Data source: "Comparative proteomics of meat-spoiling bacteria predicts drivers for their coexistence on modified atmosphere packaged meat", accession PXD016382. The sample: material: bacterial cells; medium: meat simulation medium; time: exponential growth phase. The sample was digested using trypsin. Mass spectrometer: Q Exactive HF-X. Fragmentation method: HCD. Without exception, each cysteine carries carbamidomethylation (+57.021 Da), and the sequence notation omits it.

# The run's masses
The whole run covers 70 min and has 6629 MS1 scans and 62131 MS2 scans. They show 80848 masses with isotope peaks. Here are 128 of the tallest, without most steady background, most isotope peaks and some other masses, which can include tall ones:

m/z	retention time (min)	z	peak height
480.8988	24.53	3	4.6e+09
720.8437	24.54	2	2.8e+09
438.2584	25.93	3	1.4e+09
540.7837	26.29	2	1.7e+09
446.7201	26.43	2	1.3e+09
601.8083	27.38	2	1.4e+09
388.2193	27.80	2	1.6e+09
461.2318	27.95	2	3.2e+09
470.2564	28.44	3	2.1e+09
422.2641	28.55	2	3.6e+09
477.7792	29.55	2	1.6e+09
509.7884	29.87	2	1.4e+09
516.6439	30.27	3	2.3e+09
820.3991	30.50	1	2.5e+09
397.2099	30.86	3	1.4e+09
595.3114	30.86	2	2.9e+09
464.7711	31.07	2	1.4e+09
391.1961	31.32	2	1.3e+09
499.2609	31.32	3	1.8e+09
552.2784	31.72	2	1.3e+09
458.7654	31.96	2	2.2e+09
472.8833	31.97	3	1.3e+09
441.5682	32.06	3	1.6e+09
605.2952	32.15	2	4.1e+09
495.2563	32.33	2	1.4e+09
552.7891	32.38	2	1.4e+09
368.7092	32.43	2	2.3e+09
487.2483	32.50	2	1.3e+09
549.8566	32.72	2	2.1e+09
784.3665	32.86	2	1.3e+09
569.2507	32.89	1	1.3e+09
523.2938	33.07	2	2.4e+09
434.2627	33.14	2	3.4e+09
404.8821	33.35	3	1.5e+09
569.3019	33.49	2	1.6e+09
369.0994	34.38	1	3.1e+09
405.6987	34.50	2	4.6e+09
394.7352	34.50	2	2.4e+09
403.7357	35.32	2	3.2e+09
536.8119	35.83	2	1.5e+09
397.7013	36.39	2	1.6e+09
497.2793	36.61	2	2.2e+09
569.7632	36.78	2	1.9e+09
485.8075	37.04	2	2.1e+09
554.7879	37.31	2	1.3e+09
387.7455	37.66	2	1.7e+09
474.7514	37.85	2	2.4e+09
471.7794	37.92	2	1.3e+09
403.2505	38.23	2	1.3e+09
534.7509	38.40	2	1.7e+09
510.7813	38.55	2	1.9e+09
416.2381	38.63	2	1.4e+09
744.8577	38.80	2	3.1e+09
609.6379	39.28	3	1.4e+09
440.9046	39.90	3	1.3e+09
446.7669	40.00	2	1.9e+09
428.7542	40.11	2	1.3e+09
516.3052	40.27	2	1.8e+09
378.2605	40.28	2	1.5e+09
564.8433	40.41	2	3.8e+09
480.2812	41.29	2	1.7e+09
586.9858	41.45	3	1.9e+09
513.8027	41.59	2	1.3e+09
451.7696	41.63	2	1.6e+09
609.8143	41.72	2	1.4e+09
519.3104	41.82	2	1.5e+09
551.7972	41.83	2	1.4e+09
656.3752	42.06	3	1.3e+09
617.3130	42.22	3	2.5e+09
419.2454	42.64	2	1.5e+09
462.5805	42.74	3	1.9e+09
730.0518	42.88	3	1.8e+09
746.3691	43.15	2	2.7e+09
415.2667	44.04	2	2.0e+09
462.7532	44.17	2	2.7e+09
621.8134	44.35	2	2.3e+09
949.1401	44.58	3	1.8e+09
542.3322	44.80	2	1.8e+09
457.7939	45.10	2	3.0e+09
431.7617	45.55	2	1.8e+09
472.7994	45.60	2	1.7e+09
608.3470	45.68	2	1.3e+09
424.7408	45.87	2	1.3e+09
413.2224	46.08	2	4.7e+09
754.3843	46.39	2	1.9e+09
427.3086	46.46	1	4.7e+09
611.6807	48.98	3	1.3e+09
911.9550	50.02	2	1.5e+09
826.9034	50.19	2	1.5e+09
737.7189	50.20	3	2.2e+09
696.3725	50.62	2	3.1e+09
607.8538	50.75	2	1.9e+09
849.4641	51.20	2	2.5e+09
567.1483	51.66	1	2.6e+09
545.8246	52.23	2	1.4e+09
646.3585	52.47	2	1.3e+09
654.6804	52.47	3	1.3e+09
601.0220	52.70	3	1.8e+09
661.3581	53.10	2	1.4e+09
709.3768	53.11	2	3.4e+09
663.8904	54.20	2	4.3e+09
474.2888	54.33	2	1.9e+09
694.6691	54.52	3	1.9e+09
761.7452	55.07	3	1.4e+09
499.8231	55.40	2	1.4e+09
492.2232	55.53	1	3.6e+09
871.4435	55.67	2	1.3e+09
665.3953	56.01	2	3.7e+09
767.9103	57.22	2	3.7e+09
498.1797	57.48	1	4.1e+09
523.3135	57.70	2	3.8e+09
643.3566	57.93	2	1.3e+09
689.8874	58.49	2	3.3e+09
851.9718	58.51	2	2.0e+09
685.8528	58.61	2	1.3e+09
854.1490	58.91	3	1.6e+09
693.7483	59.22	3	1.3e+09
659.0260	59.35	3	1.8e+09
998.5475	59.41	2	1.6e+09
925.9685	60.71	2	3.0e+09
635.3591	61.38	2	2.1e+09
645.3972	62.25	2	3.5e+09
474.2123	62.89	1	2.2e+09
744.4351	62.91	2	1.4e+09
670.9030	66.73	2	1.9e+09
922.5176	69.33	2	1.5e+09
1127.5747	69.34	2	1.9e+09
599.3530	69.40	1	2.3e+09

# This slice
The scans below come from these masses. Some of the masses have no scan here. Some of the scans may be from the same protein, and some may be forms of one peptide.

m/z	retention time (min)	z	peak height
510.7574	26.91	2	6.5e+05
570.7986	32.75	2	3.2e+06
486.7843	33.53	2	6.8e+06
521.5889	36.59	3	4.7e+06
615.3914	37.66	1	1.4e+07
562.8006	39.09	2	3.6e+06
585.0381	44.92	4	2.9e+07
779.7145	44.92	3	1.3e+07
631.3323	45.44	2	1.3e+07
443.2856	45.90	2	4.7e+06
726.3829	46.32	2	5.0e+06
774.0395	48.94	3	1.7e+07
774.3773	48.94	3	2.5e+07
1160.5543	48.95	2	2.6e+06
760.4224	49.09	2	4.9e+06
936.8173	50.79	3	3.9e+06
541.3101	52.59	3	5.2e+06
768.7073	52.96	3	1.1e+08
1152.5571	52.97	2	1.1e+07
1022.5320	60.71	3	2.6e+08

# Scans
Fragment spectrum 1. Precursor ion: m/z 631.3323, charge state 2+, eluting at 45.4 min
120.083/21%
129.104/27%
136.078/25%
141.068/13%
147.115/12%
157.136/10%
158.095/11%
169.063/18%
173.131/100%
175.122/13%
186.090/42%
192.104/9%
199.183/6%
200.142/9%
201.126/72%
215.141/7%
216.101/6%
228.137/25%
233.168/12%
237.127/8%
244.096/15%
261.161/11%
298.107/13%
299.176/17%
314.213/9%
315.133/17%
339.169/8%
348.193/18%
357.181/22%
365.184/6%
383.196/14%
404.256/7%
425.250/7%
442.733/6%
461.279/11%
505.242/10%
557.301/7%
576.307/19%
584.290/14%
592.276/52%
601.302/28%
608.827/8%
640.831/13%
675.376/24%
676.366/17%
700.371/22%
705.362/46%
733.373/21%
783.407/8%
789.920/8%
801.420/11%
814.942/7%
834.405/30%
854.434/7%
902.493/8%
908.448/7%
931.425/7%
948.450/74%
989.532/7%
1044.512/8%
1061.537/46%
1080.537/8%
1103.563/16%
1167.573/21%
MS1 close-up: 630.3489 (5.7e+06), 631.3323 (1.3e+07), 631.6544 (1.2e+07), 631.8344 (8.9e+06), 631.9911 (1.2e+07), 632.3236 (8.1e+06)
Best match: SIINELSNSER (0.99)
Source protein: MurR/RpiR family transcriptional regulator (RAK27_02160, A0AAW9K2C0)
Marked peaks:
| m/z | ion |
|---|---|
| 175.122 | y1 |
| 505.242 | y4 |
| 592.276 | y5 |
| 705.362 | y6 |
| 834.405 | y7 |
| 948.450 | y8 |
| 1061.537 | y9 |
| 201.126 | b2 |
| 314.213 | b3 |
| 557.301 | b5 |
| 158.095 | y1-NH3 |
| 931.425 | y8-NH3 |
| 1044.512 | y9-NH3 |
| 854.434 | b8-NH3 |
| 173.131 | a2 |
| 200.142 | internal IN-CO |
| 216.101 | internal NE-CO |
| 228.137 | internal IN |
| 244.096 | internal NE |
| 339.169 | internal INE-H2O |
| 357.181 | internal INE |
Likely interfering peptide: TRDIDVTTSNLVDISNK [z=3] - y1 147.115, y2 261.161, y3 348.193, y4 461.279, y5 576.307, b5 601.302, y6 675.376, b6 700.371, b7 801.420

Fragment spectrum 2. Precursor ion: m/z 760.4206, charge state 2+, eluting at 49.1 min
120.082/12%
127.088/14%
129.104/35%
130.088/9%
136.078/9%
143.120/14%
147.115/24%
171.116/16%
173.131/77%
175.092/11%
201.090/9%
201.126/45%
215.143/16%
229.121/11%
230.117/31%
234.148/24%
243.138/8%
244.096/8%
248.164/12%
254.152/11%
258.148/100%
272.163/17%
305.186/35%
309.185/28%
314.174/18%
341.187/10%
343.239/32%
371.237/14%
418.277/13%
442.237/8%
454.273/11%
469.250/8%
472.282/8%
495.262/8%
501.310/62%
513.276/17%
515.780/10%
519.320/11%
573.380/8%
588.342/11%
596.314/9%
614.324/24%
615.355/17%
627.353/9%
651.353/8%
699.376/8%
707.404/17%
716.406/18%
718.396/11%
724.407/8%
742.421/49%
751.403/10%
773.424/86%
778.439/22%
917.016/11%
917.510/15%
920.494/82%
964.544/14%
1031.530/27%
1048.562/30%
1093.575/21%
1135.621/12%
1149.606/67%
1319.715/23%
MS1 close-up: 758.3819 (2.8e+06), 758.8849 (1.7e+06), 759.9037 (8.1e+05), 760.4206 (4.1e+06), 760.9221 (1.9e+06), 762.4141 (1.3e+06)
Best match: SIGLTQFGTNPVASK (0.99)
Source protein: MurR/RpiR family transcriptional regulator (RAK27_02160, A0AAW9K2C0)
Marked peaks:
| m/z | ion |
|---|---|
| 147.115 | y1 |
| 234.148 | y2 |
| 305.186 | y3 |
| 501.310 | y5 |
| 615.355 | y6 |
| 716.406 | y7 |
| 773.424 | y8 |
| 920.494 | y9 |
| 1048.562 | y10 |
| 1149.606 | y11 |
| 1319.715 | y13 |
| 201.126 | b2 |
| 258.148 | b3 |
| 371.237 | b4 |
| 472.282 | b5 |
| 129.104 | y1-H2O |
| 130.088 | y1-NH3 |
| 699.376 | y7-NH3 |
| 1031.530 | y10-NH3 |
| 515.780 | y10-H2O++ |
| 651.353 | y13-H2O++ |
| 454.273 | b5-H2O |
| 173.131 | a2 |
| 343.239 | a4 |
| 143.120 | internal IG-CO |
| 171.116 | internal IG |
| 215.143 | internal LT |
| 230.117 | internal TQ |
| 254.152 | internal GLT-H2O |
| 272.163 | internal GLT |
| 120.082 | imm(F) |

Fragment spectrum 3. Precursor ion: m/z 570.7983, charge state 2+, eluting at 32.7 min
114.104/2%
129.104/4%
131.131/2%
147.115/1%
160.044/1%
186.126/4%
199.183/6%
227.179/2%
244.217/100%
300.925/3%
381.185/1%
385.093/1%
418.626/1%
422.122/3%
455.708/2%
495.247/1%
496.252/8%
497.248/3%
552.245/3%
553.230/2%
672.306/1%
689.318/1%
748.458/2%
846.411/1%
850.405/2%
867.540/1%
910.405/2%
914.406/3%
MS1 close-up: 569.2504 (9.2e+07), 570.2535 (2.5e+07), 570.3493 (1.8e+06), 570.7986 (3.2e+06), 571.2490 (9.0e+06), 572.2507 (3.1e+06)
Best match: LLGNAYQSM(ox)K (0.90)
Source protein: MurR/RpiR family transcriptional regulator (RAK27_02160, A0AAW9K2C0)
Marked peaks:
| m/z | ion |
|---|---|
| 147.115 | y1 |
| 381.185 | y3 |
| 672.306 | y5 |
| 914.406 | y8 |
| 227.179 | b2 |
| 129.104 | y1-H2O |
| 199.183 | a2 |

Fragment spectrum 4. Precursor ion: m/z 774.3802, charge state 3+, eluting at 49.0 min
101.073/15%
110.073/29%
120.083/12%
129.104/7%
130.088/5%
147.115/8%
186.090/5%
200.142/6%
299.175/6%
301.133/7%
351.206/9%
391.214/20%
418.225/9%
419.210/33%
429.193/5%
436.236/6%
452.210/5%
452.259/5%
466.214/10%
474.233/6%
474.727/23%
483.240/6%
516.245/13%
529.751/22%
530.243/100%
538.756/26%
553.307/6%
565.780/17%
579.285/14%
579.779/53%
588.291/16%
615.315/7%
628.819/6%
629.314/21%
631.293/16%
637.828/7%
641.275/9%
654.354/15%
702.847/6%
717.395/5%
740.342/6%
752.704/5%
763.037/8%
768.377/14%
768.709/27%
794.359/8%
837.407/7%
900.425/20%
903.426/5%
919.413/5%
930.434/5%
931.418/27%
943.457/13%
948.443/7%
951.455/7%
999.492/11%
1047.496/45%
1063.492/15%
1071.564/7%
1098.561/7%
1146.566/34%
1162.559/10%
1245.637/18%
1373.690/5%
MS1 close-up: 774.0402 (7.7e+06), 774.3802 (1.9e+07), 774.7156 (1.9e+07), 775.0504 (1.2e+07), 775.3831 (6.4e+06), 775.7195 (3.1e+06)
Best match: QGIHPDYHQVVFMDTTTGFK (0.99)
Source protein: Large ribosomal subunit protein bL31B (rpmE2, A0AAW9JW86)
Marked peaks:
| m/z | ion |
|---|---|
| 147.115 | y1 |
| 351.206 | y3 |
| 452.259 | y4 |
| 553.307 | y5 |
| 654.354 | y6 |
| 900.425 | y8 |
| 1047.496 | y9 |
| 1146.566 | y10 |
| 1245.637 | y11 |
| 1373.690 | y12 |
| 837.407 | y14++ |
| 943.457 | y16++ |
| 186.090 | b2 |
| 299.175 | b3 |
| 436.236 | b4 |
| 948.443 | b8 |
| 474.727 | b8++ |
| 538.756 | b9++ |
| 588.291 | b10++ |
| 637.828 | b11++ |
| 129.104 | y1-H2O |
| 130.088 | y1-NH3 |
| 418.225 | b4-H2O |
| 419.210 | b4-NH3 |
| 631.293 | b6-NH3 |
| 794.359 | b7-NH3 |
| 930.434 | b8-H2O |
| 931.418 | b8-NH3 |
| 466.214 | b8-NH3++ |
| 529.751 | b9-H2O++ |
| 530.243 | b9-NH3++ |
| 579.285 | b10-H2O++ |
| 579.779 | b10-NH3++ |
| 628.819 | b11-H2O++ |
| 629.314 | b11-NH3++ |
| 702.847 | b12-NH3++ |
| 101.073 | a1 |
| 768.377 | prec-H2O+++ |
| 768.709 | prec-NH3+++ |
| 301.133 | internal YH |
| 429.193 | internal YHQ |
| 641.275 | internal PDYHQ |
| 740.342 | internal PDYHQV |
| 110.073 | imm(H) |
| 120.083 | imm(F) |

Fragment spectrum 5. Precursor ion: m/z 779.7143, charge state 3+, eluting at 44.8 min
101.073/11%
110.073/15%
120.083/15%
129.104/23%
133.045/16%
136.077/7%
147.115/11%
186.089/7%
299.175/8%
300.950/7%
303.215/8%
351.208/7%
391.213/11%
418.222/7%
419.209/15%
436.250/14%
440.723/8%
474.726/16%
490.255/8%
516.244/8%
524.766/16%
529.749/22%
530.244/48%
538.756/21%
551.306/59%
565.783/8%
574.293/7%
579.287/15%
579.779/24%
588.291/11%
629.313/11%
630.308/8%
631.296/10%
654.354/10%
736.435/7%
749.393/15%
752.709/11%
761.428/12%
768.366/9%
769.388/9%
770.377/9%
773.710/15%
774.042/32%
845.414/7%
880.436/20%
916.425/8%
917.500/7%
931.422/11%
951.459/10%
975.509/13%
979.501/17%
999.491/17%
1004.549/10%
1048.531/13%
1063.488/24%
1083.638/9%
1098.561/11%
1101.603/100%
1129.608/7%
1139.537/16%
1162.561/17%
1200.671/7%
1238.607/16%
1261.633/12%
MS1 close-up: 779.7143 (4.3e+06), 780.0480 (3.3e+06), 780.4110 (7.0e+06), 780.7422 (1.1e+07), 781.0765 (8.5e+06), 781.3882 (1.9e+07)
Compared with scan 4, the neutral mass is about 16.00 Da heavier. The peaks in common include scan 4's b2, b3, b8++, b9++, b10++, y1, y3 and y6. Moved by the same mass, divided by the ion's charge: that scan's y8 to 916.425, y9 to 1063.488, y10 to 1162.561, y11 to 1261.633, y14++ to 845.414.
Best match: QGIHPDYHQVVFM(ox)DTTTGFK (0.99)
Source protein: Large ribosomal subunit protein bL31B (rpmE2, A0AAW9JW86)
Marked peaks:
| m/z | ion |
|---|---|
| 147.115 | y1 |
| 351.208 | y3 |
| 654.354 | y6 |
| 769.388 | y7 |
| 916.425 | y8 |
| 1063.488 | y9 |
| 1162.561 | y10 |
| 1261.633 | y11 |
| 845.414 | y14++ |
| 951.459 | y16++ |
| 186.089 | b2 |
| 299.175 | b3 |
| 474.726 | b8++ |
| 538.756 | b9++ |
| 588.291 | b10++ |
| 129.104 | y1-H2O |
| 999.491 | y9-CH4SO |
| 1098.561 | y10-CH4SO |
| 418.222 | b4-H2O |
| 419.209 | b4-NH3 |
| 630.308 | b6-H2O |
| 631.296 | b6-NH3 |
| 931.422 | b8-NH3 |
| 529.749 | b9-H2O++ |
| 530.244 | b9-NH3++ |
| 579.287 | b10-H2O++ |
| 579.779 | b10-NH3++ |
| 629.313 | b11-NH3++ |
| 101.073 | a1 |
| 773.710 | prec-H2O+++ |
| 774.042 | prec-NH3+++ |
| 110.073 | imm(H) |
| 120.083 | imm(F) |
| 136.077 | imm(Y) |
Likely interfering peptide: SSSKPYVMVCVPSGVTEVEKR [z=3] - y2 303.215, b7 749.393, y6 761.428, b8 880.436, b9 979.501, y9 1004.549, y10 1101.603, b10 1139.537, y11 1200.671, b11 1238.607

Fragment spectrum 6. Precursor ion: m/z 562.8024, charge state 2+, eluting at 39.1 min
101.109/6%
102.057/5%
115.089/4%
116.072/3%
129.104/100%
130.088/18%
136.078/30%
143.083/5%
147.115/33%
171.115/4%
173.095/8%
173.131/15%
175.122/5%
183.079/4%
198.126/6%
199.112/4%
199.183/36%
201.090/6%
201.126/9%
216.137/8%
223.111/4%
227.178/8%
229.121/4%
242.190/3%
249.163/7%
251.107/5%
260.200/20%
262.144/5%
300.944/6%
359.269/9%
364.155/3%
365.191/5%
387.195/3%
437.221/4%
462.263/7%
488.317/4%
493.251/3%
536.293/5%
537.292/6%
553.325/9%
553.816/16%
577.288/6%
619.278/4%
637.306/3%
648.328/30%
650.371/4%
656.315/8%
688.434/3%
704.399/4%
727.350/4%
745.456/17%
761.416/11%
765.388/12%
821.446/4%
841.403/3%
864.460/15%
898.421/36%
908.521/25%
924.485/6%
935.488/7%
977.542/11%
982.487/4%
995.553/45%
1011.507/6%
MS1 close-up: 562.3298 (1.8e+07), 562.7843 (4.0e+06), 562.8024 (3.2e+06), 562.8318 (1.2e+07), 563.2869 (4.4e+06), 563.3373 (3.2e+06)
Compared with scan 3, this peptide measures about 15.99 Da lighter. The peaks in common include that scan's b2 and y1. Shifted by that mass: that scan's y3 to 365.191, y5 to 656.315, y8 to 898.421.
Best match: LLGNAYQSMK (0.99)
Source protein: MurR/RpiR family transcriptional regulator (RAK27_02160, A0AAW9K2C0)
Marked peaks:
| m/z | ion |
|---|---|
| 147.115 | y1 |
| 365.191 | y3 |
| 493.251 | y4 |
| 656.315 | y5 |
| 727.350 | y6 |
| 841.403 | y7 |
| 898.421 | y8 |
| 1011.507 | y9 |
| 227.178 | b2 |
| 129.104 | y1-H2O |
| 130.088 | y1-NH3 |
| 199.183 | a2 |
| 101.109 | imm(K) |
| 136.078 | imm(Y) |
Likely interfering peptide: KSYGSLEVLK [z=2] - b2 216.137, y2 260.200, y3 359.269, y4 488.317, y6 688.434, y7 745.456, b7 765.388, b8 864.460, y8 908.521, b9 977.542, y9 995.553

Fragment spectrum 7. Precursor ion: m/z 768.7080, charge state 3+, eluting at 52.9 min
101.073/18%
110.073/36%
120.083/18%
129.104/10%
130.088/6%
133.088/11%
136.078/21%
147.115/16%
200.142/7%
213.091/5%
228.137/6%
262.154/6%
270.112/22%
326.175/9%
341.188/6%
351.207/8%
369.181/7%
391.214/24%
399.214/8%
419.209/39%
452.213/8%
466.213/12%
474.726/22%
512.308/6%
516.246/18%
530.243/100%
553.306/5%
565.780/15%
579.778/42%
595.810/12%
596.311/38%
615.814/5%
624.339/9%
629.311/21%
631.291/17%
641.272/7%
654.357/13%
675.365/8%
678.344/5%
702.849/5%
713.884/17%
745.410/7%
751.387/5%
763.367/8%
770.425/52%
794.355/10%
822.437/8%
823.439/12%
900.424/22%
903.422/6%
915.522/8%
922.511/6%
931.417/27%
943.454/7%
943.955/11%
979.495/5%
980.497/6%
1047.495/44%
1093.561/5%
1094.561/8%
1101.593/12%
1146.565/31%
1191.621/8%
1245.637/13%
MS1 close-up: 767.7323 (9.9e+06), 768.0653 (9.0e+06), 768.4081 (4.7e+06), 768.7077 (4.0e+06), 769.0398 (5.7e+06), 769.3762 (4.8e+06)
Against scan 4, this peptide measures about 17.02 Da lighter. The peaks in common include scan 4's y3, y5, y6, y8, y9, y10, y11 and y16++. Moved by the same mass, divided by the ion's charge: scan 4's b4 to 419.209, b8 to 931.417, b8++ to 466.213, b9++ to 530.243, b10++ to 579.778.
Best match: (pyro)-QGIHPDYHQVVFMDTTTGFK (0.99)
Source protein: Large ribosomal subunit protein bL31B (rpmE2, A0AAW9JW86)
Marked peaks:
| m/z | ion |
|---|---|
| 147.115 | y1 |
| 351.207 | y3 |
| 553.306 | y5 |
| 654.357 | y6 |
| 900.424 | y8 |
| 1047.495 | y9 |
| 1146.565 | y10 |
| 1245.637 | y11 |
| 943.454 | y16++ |
| 419.209 | b4 |
| 631.291 | b6 |
| 794.355 | b7 |
| 931.417 | b8 |
| 466.213 | b8++ |
| 530.243 | b9++ |
| 579.778 | b10++ |
| 629.311 | b11++ |
| 702.849 | b12++ |
| 129.104 | y1-H2O |
| 130.088 | y1-NH3 |
| 678.344 | y12-H2O++ |
| 391.214 | a4 |
| 903.422 | a8 |
| 200.142 | internal QV-CO |
| 213.091 | internal PD |
| 228.137 | internal QV |
| 641.272 | internal PDYHQ |
| 101.073 | imm(Q) |
| 110.073 | imm(H) |
| 120.083 | imm(F) |
| 136.078 | imm(Y) |
| 943.955 | y16++ M+1 |

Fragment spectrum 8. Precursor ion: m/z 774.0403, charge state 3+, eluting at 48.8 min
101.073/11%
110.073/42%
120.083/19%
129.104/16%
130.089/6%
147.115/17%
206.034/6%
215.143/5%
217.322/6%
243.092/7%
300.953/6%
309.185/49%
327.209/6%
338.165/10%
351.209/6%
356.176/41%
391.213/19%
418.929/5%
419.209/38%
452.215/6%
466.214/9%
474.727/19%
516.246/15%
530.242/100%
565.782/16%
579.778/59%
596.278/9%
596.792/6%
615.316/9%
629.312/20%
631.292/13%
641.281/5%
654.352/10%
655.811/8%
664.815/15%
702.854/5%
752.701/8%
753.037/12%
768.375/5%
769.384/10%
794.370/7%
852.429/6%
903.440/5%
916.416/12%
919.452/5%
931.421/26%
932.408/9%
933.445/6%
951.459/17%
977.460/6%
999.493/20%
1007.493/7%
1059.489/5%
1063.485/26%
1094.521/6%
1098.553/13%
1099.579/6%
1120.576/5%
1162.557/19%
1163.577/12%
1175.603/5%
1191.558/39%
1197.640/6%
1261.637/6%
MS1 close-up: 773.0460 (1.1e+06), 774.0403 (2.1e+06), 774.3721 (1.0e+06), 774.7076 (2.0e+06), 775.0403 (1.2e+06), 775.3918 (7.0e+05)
Compared with scan 7, the neutral mass is about 16.00 Da heavier. Shared peaks include scan 7's b8++, b9++, b10++, b11++, b12++, y1, y3 and y6. Moved by the same mass, divided by the ion's charge: that scan's y8 to 916.416, y9 to 1063.485, y10 to 1162.557, y11 to 1261.637, y16++ to 951.459.
Best match: (pyro)-QGIHPDYHQVVFM(ox)DTTTGFK (0.99)
Source protein: Large ribosomal subunit protein bL31B (rpmE2, A0AAW9JW86)
Marked peaks:
| m/z | ion |
|---|---|
| 147.115 | y1 |
| 351.209 | y3 |
| 654.352 | y6 |
| 769.384 | y7 |
| 916.416 | y8 |
| 1063.485 | y9 |
| 1162.557 | y10 |
| 1261.637 | y11 |
| 951.459 | y16++ |
| 419.209 | b4 |
| 631.292 | b6 |
| 794.370 | b7 |
| 931.421 | b8 |
| 466.214 | b8++ |
| 1059.489 | b9 |
| 530.242 | b9++ |
| 579.778 | b10++ |
| 629.312 | b11++ |
| 702.854 | b12++ |
| 129.104 | y1-H2O |
| 130.089 | y1-NH3 |
| 999.493 | y9-CH4SO |
| 919.452 | y16-CH4SO++ |
| 391.213 | a4 |
| 752.701 | prec-CH4SO+++ |
| 768.375 | prec-NH3+++ |
| 327.209 | internal QVV |
| 641.281 | internal PDYHQ |
| 101.073 | imm(Q) |
| 110.073 | imm(H) |
| 120.083 | imm(F) |
| 753.037 | prec-CH4SO+++ M+1 |

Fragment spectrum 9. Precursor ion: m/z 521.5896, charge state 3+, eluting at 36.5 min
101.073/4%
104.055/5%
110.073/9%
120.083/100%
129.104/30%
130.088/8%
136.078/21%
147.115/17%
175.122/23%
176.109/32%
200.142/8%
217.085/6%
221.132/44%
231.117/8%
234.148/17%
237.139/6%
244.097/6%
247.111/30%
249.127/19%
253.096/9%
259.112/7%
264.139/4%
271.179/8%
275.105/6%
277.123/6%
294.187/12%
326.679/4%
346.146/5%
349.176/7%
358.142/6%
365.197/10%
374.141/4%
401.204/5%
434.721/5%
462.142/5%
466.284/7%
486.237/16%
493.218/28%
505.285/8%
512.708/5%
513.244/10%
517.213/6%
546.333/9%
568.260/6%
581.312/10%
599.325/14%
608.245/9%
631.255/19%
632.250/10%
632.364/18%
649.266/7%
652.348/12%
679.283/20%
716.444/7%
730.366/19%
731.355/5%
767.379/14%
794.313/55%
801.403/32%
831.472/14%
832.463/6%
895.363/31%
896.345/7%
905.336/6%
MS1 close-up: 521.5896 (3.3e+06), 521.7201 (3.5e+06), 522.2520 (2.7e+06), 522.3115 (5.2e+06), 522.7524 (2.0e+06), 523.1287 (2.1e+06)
Best match: QYDQNIAMIHDSK (0.99)
Source protein: MurR/RpiR family transcriptional regulator (RAK27_02160, A0AAW9K2C0)
Marked peaks:
| m/z | ion |
|---|---|
| 147.115 | y1 |
| 234.148 | y2 |
| 349.176 | y3 |
| 486.237 | y4 |
| 599.325 | y5 |
| 730.366 | y6 |
| 801.403 | y7 |
| 401.204 | y7++ |
| 649.266 | b5 |
| 129.104 | y1-H2O |
| 130.088 | y1-NH3 |
| 581.312 | y5-H2O |
| 275.105 | b2-NH3 |
| 517.213 | b4-H2O |
| 631.255 | b5-H2O |
| 101.073 | a1 |
| 264.139 | a2 |
| 358.142 | internal DQN |
| 104.055 | imm(M) |
| 110.073 | imm(H) |
| 136.078 | imm(Y) |
Likely interfering peptide: VHGAPLGVDGIEAAKK [z=3] - b2 237.139, b4 365.197, y5 546.333, b7 632.364, y7 716.444, y8 831.472

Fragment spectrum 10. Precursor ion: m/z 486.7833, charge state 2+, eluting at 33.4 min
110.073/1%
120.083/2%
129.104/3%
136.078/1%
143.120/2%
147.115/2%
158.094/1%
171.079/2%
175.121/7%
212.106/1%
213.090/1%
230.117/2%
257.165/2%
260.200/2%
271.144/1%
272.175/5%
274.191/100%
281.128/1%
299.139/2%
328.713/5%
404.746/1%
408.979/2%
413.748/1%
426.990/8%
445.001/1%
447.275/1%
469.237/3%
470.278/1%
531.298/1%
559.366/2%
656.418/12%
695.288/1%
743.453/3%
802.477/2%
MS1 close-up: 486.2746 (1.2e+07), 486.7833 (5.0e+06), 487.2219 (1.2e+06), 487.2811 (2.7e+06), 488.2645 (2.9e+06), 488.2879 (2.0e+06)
Best match: AGTSPATVIR (0.90)
Source protein: MurR/RpiR family transcriptional regulator (RAK27_02160, A0AAW9K2C0)
Marked peaks:
| m/z | ion |
|---|---|
| 175.121 | y1 |
| 559.366 | y5 |
| 656.418 | y6 |
| 328.713 | y6++ |
| 743.453 | y7 |
| 230.117 | b3 |
| 158.094 | y1-NH3 |
| 413.748 | y8-H2O++ |
| 212.106 | b3-H2O |
| 299.139 | b4-H2O |

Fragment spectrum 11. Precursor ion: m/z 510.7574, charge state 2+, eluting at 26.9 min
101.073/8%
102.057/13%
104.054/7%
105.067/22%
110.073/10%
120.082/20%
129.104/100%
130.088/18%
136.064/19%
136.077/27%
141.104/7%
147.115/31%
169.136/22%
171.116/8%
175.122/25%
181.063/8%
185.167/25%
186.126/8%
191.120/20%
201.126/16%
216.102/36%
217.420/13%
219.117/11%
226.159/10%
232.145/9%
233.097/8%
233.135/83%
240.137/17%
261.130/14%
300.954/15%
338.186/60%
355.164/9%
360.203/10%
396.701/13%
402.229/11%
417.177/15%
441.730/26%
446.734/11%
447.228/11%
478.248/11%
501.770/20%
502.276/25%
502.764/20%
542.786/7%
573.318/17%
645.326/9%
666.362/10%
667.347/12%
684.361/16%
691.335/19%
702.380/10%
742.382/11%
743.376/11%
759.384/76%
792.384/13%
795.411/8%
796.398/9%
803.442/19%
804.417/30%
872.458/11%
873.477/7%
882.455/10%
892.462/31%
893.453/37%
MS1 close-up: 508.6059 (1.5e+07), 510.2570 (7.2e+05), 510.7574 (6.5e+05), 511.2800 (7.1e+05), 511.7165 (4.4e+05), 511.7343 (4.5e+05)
Best match: M(ox)IGENVQGR at M+1 (0.99)
Source protein: MurR/RpiR family transcriptional regulator (RAK27_02160, A0AAW9K2C0)
Marked peaks:
| m/z | ion |
|---|---|
| 175.122 | y1 |
| 232.145 | y2 |
| 360.203 | y3 |
| 573.318 | y5 |
| 759.384 | y7 |
| 872.458 | y8 |
| 261.130 | b2 |
| 684.361 | y6-H2O |
| 233.135 | a2 |
| 101.073 | imm(Q) |
| 102.057 | imm(E) |
| 104.054 | imm(M) |

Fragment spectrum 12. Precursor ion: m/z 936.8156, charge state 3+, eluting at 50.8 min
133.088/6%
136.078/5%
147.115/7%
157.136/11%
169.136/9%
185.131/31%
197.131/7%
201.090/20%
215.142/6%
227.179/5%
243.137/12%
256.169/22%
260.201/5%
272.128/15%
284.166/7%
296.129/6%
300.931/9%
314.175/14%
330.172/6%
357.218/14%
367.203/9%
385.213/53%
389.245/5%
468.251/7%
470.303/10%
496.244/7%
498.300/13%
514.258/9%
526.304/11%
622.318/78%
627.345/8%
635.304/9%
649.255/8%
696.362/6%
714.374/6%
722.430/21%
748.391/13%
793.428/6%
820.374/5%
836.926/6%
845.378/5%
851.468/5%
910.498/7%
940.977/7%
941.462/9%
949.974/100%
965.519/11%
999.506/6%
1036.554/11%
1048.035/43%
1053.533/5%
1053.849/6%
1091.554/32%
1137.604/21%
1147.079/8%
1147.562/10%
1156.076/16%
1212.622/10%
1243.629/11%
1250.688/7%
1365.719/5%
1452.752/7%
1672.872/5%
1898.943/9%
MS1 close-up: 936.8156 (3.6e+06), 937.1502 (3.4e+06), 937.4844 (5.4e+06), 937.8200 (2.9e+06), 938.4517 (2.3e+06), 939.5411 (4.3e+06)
Best match: LAAEIESPVPEGYSDITANEPVHEIK (0.99)
Source protein: MurR/RpiR family transcriptional regulator (RAK27_02160, A0AAW9K2C0)
Marked peaks:
| m/z | ion |
|---|---|
| 147.115 | y1 |
| 260.201 | y2 |
| 389.245 | y3 |
| 526.304 | y4 |
| 722.430 | y6 |
| 851.468 | y7 |
| 965.519 | y8 |
| 1036.554 | y9 |
| 1137.604 | y10 |
| 1250.688 | y11 |
| 1365.719 | y12 |
| 1452.752 | y13 |
| 836.926 | y15++ |
| 1898.943 | y17 |
| 949.974 | y17++ |
| 999.506 | y18++ |
| 1048.035 | y19++ |
| 1091.554 | y20++ |
| 1156.076 | y21++ |
| 1212.622 | y22++ |
| 185.131 | b2 |
| 256.169 | b3 |
| 385.213 | b4 |
| 498.300 | b5 |
| 627.345 | b6 |
| 714.374 | b7 |
| 910.498 | b9 |
| 940.977 | y17-H2O++ |
| 941.462 | y17-NH3++ |
| 1147.079 | y21-H2O++ |
| 1147.562 | y21-NH3++ |
| 367.203 | b4-H2O |
| 696.362 | b7-H2O |
| 793.428 | b8-H2O |
| 157.136 | a2 |
| 357.218 | a4 |
| 470.303 | a5 |
| 169.136 | internal PV-CO |
| 197.131 | internal PV |
| 201.090 | internal AE |
| 215.142 | internal IT |
| 243.137 | internal EI |
| 272.128 | internal AAE |
| 284.166 | internal SPV |
| 314.175 | internal AEI |
| 330.172 | internal IES |
| 649.255 | internal PEGYSD |
| 136.078 | imm(Y) |

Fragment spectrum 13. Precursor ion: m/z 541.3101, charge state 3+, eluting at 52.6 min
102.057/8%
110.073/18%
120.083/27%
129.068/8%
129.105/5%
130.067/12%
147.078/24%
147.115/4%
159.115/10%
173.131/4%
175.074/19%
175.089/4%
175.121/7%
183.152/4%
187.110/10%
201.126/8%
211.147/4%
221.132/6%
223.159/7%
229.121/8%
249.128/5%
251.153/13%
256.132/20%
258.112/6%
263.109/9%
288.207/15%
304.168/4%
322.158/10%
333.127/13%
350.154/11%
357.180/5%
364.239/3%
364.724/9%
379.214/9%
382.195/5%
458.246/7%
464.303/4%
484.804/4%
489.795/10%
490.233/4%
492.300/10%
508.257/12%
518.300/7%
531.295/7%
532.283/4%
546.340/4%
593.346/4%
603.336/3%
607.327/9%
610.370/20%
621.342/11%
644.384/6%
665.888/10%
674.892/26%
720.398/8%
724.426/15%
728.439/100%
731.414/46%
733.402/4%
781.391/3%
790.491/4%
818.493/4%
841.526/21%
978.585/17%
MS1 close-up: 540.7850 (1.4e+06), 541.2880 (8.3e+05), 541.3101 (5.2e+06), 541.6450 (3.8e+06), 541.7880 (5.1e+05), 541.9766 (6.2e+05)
Best match: SSVEGAIHIPLTELR (0.99)
Source protein: FAD-dependent oxidoreductase (RAK27_04325, A0AAW9K357)
Marked peaks:
| m/z | ion |
|---|---|
| 175.121 | y1 |
| 288.207 | y2 |
| 518.300 | y4 |
| 728.439 | y6 |
| 364.724 | y6++ |
| 841.526 | y7 |
| 978.585 | y8 |
| 489.795 | y8++ |
| 546.340 | y9++ |
| 610.370 | y11++ |
| 674.892 | y12++ |
| 724.426 | y13++ |
| 175.074 | b2 |
| 781.391 | b8 |
| 603.336 | b12++ |
| 665.888 | y12-H2O++ |
| 256.132 | b3-H2O |
| 382.195 | b8-H2O++ |
| 147.078 | a2 |
| 129.068 | internal GA |
| 159.115 | internal SV-CO |
| 183.152 | internal IP-CO |
| 187.110 | internal SV |
| 201.126 | internal VE-CO |
| 211.147 | internal IP |
| 223.159 | internal IH-CO |
| 229.121 | internal VE |
| 251.153 | internal IH |
| 258.112 | internal EGA |
| 357.180 | internal VEGA |
| 364.239 | internal IHI |
| 379.214 | internal GAIH |
| 102.057 | imm(E) |
| 110.073 | imm(H) |

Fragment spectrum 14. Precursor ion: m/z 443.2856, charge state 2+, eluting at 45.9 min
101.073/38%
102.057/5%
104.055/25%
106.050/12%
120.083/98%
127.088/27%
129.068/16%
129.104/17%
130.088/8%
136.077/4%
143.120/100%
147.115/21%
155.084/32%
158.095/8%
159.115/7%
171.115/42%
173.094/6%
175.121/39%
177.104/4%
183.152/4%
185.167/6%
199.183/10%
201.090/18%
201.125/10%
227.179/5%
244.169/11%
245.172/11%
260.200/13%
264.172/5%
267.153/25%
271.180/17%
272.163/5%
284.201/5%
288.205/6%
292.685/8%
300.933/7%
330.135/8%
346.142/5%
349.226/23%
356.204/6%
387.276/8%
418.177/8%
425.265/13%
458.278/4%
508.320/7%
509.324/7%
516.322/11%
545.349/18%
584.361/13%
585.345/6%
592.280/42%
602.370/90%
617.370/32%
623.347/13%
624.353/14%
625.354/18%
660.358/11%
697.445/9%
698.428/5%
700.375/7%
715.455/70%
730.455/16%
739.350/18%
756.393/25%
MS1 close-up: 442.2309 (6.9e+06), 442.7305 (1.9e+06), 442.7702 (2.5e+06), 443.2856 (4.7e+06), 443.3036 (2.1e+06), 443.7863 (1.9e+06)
Best match: GILGTGIVR (0.85)
Source protein: FAD-dependent oxidoreductase (RAK27_04325, A0AAW9K357)
Marked peaks:
| m/z | ion |
|---|---|
| 175.121 | y1 |
| 387.276 | y3 |
| 545.349 | y5 |
| 602.370 | y6 |
| 715.455 | y7 |
| 171.115 | b2 |
| 284.201 | b3 |
| 158.095 | y1-NH3 |
| 264.172 | y5-H2O++ |
| 584.361 | y6-H2O |
| 585.345 | y6-NH3 |
| 292.685 | y6-H2O++ |
| 697.445 | y7-H2O |
| 698.428 | y7-NH3 |
| 349.226 | y7-H2O++ |
| 143.120 | a2 |
| 272.163 | internal LGT |

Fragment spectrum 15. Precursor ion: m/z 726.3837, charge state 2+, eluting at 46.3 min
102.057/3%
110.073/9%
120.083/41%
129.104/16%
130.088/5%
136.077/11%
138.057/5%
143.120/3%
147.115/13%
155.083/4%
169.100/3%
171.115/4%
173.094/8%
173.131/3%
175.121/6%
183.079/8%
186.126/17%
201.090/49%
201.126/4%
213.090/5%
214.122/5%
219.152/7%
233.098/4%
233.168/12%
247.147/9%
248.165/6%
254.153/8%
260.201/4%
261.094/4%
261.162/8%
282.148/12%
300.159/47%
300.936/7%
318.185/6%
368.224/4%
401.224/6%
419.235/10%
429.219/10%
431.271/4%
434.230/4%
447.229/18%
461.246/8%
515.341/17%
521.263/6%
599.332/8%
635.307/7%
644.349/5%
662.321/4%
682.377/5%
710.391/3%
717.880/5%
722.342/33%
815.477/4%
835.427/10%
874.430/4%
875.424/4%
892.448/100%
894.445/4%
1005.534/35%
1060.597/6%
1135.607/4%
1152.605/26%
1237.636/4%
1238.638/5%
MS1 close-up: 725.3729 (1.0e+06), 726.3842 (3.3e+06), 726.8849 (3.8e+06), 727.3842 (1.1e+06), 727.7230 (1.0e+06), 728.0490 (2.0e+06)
Best match: EAVFIGISNSGETK (0.99)
Source protein: MurR/RpiR family transcriptional regulator (RAK27_02160, A0AAW9K2C0)
Marked peaks:
| m/z | ion |
|---|---|
| 147.115 | y1 |
| 248.165 | y2 |
| 434.230 | y4 |
| 521.263 | y5 |
| 635.307 | y6 |
| 722.342 | y7 |
| 835.427 | y8 |
| 892.448 | y9 |
| 1005.534 | y10 |
| 1152.605 | y11 |
| 201.090 | b2 |
| 300.159 | b3 |
| 447.229 | b4 |
| 129.104 | y1-H2O |
| 130.088 | y1-NH3 |
| 874.430 | y9-H2O |
| 875.424 | y9-NH3 |
| 183.079 | b2-H2O |
| 282.148 | b3-H2O |
| 429.219 | b4-H2O |
| 599.332 | b6-H2O |
| 102.057 | a1 |
| 173.094 | a2 |
| 419.235 | a4 |
| 143.120 | internal AV-CO |
| 171.115 | internal AV |
| 173.131 | internal IS-CO |
| 201.126 | internal IS |
| 219.152 | internal VF-CO |
| 233.168 | internal FI-CO |
| 247.147 | internal VF |
| 261.162 | internal FI |
| 318.185 | internal AVF |
| 431.271 | internal AVFI |
| 120.083 | imm(F) |

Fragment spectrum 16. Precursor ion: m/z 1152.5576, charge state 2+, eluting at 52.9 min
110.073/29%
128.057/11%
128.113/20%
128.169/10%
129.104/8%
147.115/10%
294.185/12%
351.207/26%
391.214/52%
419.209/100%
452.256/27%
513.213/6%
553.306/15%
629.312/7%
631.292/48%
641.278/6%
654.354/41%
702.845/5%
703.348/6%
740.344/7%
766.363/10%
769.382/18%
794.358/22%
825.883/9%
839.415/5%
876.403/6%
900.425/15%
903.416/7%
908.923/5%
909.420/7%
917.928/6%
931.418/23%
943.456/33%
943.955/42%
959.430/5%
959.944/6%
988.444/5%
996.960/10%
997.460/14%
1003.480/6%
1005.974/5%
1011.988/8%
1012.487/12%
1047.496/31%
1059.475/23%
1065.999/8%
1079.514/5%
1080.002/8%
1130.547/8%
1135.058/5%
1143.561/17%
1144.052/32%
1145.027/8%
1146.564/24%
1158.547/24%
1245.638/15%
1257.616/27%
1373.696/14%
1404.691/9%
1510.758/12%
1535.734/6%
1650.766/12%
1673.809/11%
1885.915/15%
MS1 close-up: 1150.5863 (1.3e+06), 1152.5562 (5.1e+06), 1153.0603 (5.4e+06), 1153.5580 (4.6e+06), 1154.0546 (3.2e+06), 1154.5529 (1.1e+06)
Same neutral mass as scan 7, in a different charge state and at about the same time. Shared peaks include that scan's y3, y5, y6, y8, y9, y10, y11 and y16++.
Best match: (pyro)-QGIHPDYHQVVFMDTTTGFK (0.99)
Source protein: Large ribosomal subunit protein bL31B (rpmE2, A0AAW9JW86)
Marked peaks:
| m/z | ion |
|---|---|
| 147.115 | y1 |
| 294.185 | y2 |
| 351.207 | y3 |
| 452.256 | y4 |
| 553.306 | y5 |
| 654.354 | y6 |
| 769.382 | y7 |
| 900.425 | y8 |
| 1047.496 | y9 |
| 1146.564 | y10 |
| 1245.638 | y11 |
| 1373.696 | y12 |
| 1510.758 | y13 |
| 1673.809 | y14 |
| 1885.915 | y16 |
| 943.456 | y16++ |
| 1011.988 | y17++ |
| 419.209 | b4 |
| 631.292 | b6 |
| 794.358 | b7 |
| 931.418 | b8 |
| 1059.475 | b9 |
| 1158.547 | b10 |
| 1257.616 | b11 |
| 629.312 | b11++ |
| 1404.691 | b12 |
| 702.845 | b12++ |
| 1535.734 | b13 |
| 1650.766 | b14 |
| 825.883 | b14++ |
| 876.403 | b15++ |
| 1005.974 | b18++ |
| 129.104 | y1-H2O |
| 1003.480 | y17-NH3++ |
| 917.928 | b16-H2O++ |
| 996.960 | b18-H2O++ |
| 997.460 | b18-NH3++ |
| 391.214 | a4 |
| 766.363 | a7 |
| 903.416 | a8 |
| 1130.547 | a10 |
| 1143.561 | prec-H2O++ |
| 1144.052 | prec-NH3++ |
| 513.213 | internal HPDY |
| 641.278 | internal PDYHQ |
| 740.344 | internal PDYHQV |
| 110.073 | imm(H) |
| 703.348 | b12++ M+1 |
| 943.955 | y16++ M+1 |
| 1012.487 | y17++ M+1 |

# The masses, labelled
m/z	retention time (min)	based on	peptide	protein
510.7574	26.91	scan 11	M(ox)IGENVQGR at M+1	MurR/RpiR family transcriptional regulator (A0AAW9K2C0)
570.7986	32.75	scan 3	LLGNAYQSM(ox)K	MurR/RpiR family transcriptional regulator (A0AAW9K2C0)
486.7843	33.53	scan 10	AGTSPATVIR	MurR/RpiR family transcriptional regulator (A0AAW9K2C0)
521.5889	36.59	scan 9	QYDQNIAMIHDSK	MurR/RpiR family transcriptional regulator (A0AAW9K2C0)
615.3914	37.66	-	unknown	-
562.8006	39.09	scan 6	LLGNAYQSMK	MurR/RpiR family transcriptional regulator (A0AAW9K2C0)
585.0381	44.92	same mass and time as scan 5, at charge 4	QGIHPDYHQVVFM(ox)DTTTGFK	rpmE2
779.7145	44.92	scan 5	QGIHPDYHQVVFM(ox)DTTTGFK	rpmE2
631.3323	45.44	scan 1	SIINELSNSER	MurR/RpiR family transcriptional regulator (A0AAW9K2C0)
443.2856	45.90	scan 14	GILGTGIVR	FAD-dependent oxidoreductase (A0AAW9K357)
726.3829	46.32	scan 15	EAVFIGISNSGETK	MurR/RpiR family transcriptional regulator (A0AAW9K2C0)
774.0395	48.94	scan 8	(pyro)-QGIHPDYHQVVFM(ox)DTTTGFK	rpmE2
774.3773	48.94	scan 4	QGIHPDYHQVVFMDTTTGFK	rpmE2
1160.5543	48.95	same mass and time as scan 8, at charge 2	(pyro)-QGIHPDYHQVVFM(ox)DTTTGFK	rpmE2
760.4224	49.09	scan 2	SIGLTQFGTNPVASK	MurR/RpiR family transcriptional regulator (A0AAW9K2C0)
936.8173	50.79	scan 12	LAAEIESPVPEGYSDITANEPVHEIK	MurR/RpiR family transcriptional regulator (A0AAW9K2C0)
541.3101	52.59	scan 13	SSVEGAIHIPLTELR	FAD-dependent oxidoreductase (A0AAW9K357)
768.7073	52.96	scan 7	(pyro)-QGIHPDYHQVVFMDTTTGFK	rpmE2
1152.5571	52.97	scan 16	(pyro)-QGIHPDYHQVVFMDTTTGFK	rpmE2
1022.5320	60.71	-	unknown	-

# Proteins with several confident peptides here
- Scans 1, 2, 3, 6, 9, 10, 11, 12 and 15: 8 peptides of MurR/RpiR family transcriptional regulator (RAK27_02160, A0AAW9K2C0). These scans cover residues 1-9, 12-22, 47-56, 73-98, 101-110, 179-192, 208-222 and 263-275 of its 283 residues.
- Scans 13 and 14: 2 peptides of FAD-dependent oxidoreductase (RAK27_04325, A0AAW9K357). These scans cover residues 327-335 and 486-500 of its 558 residues.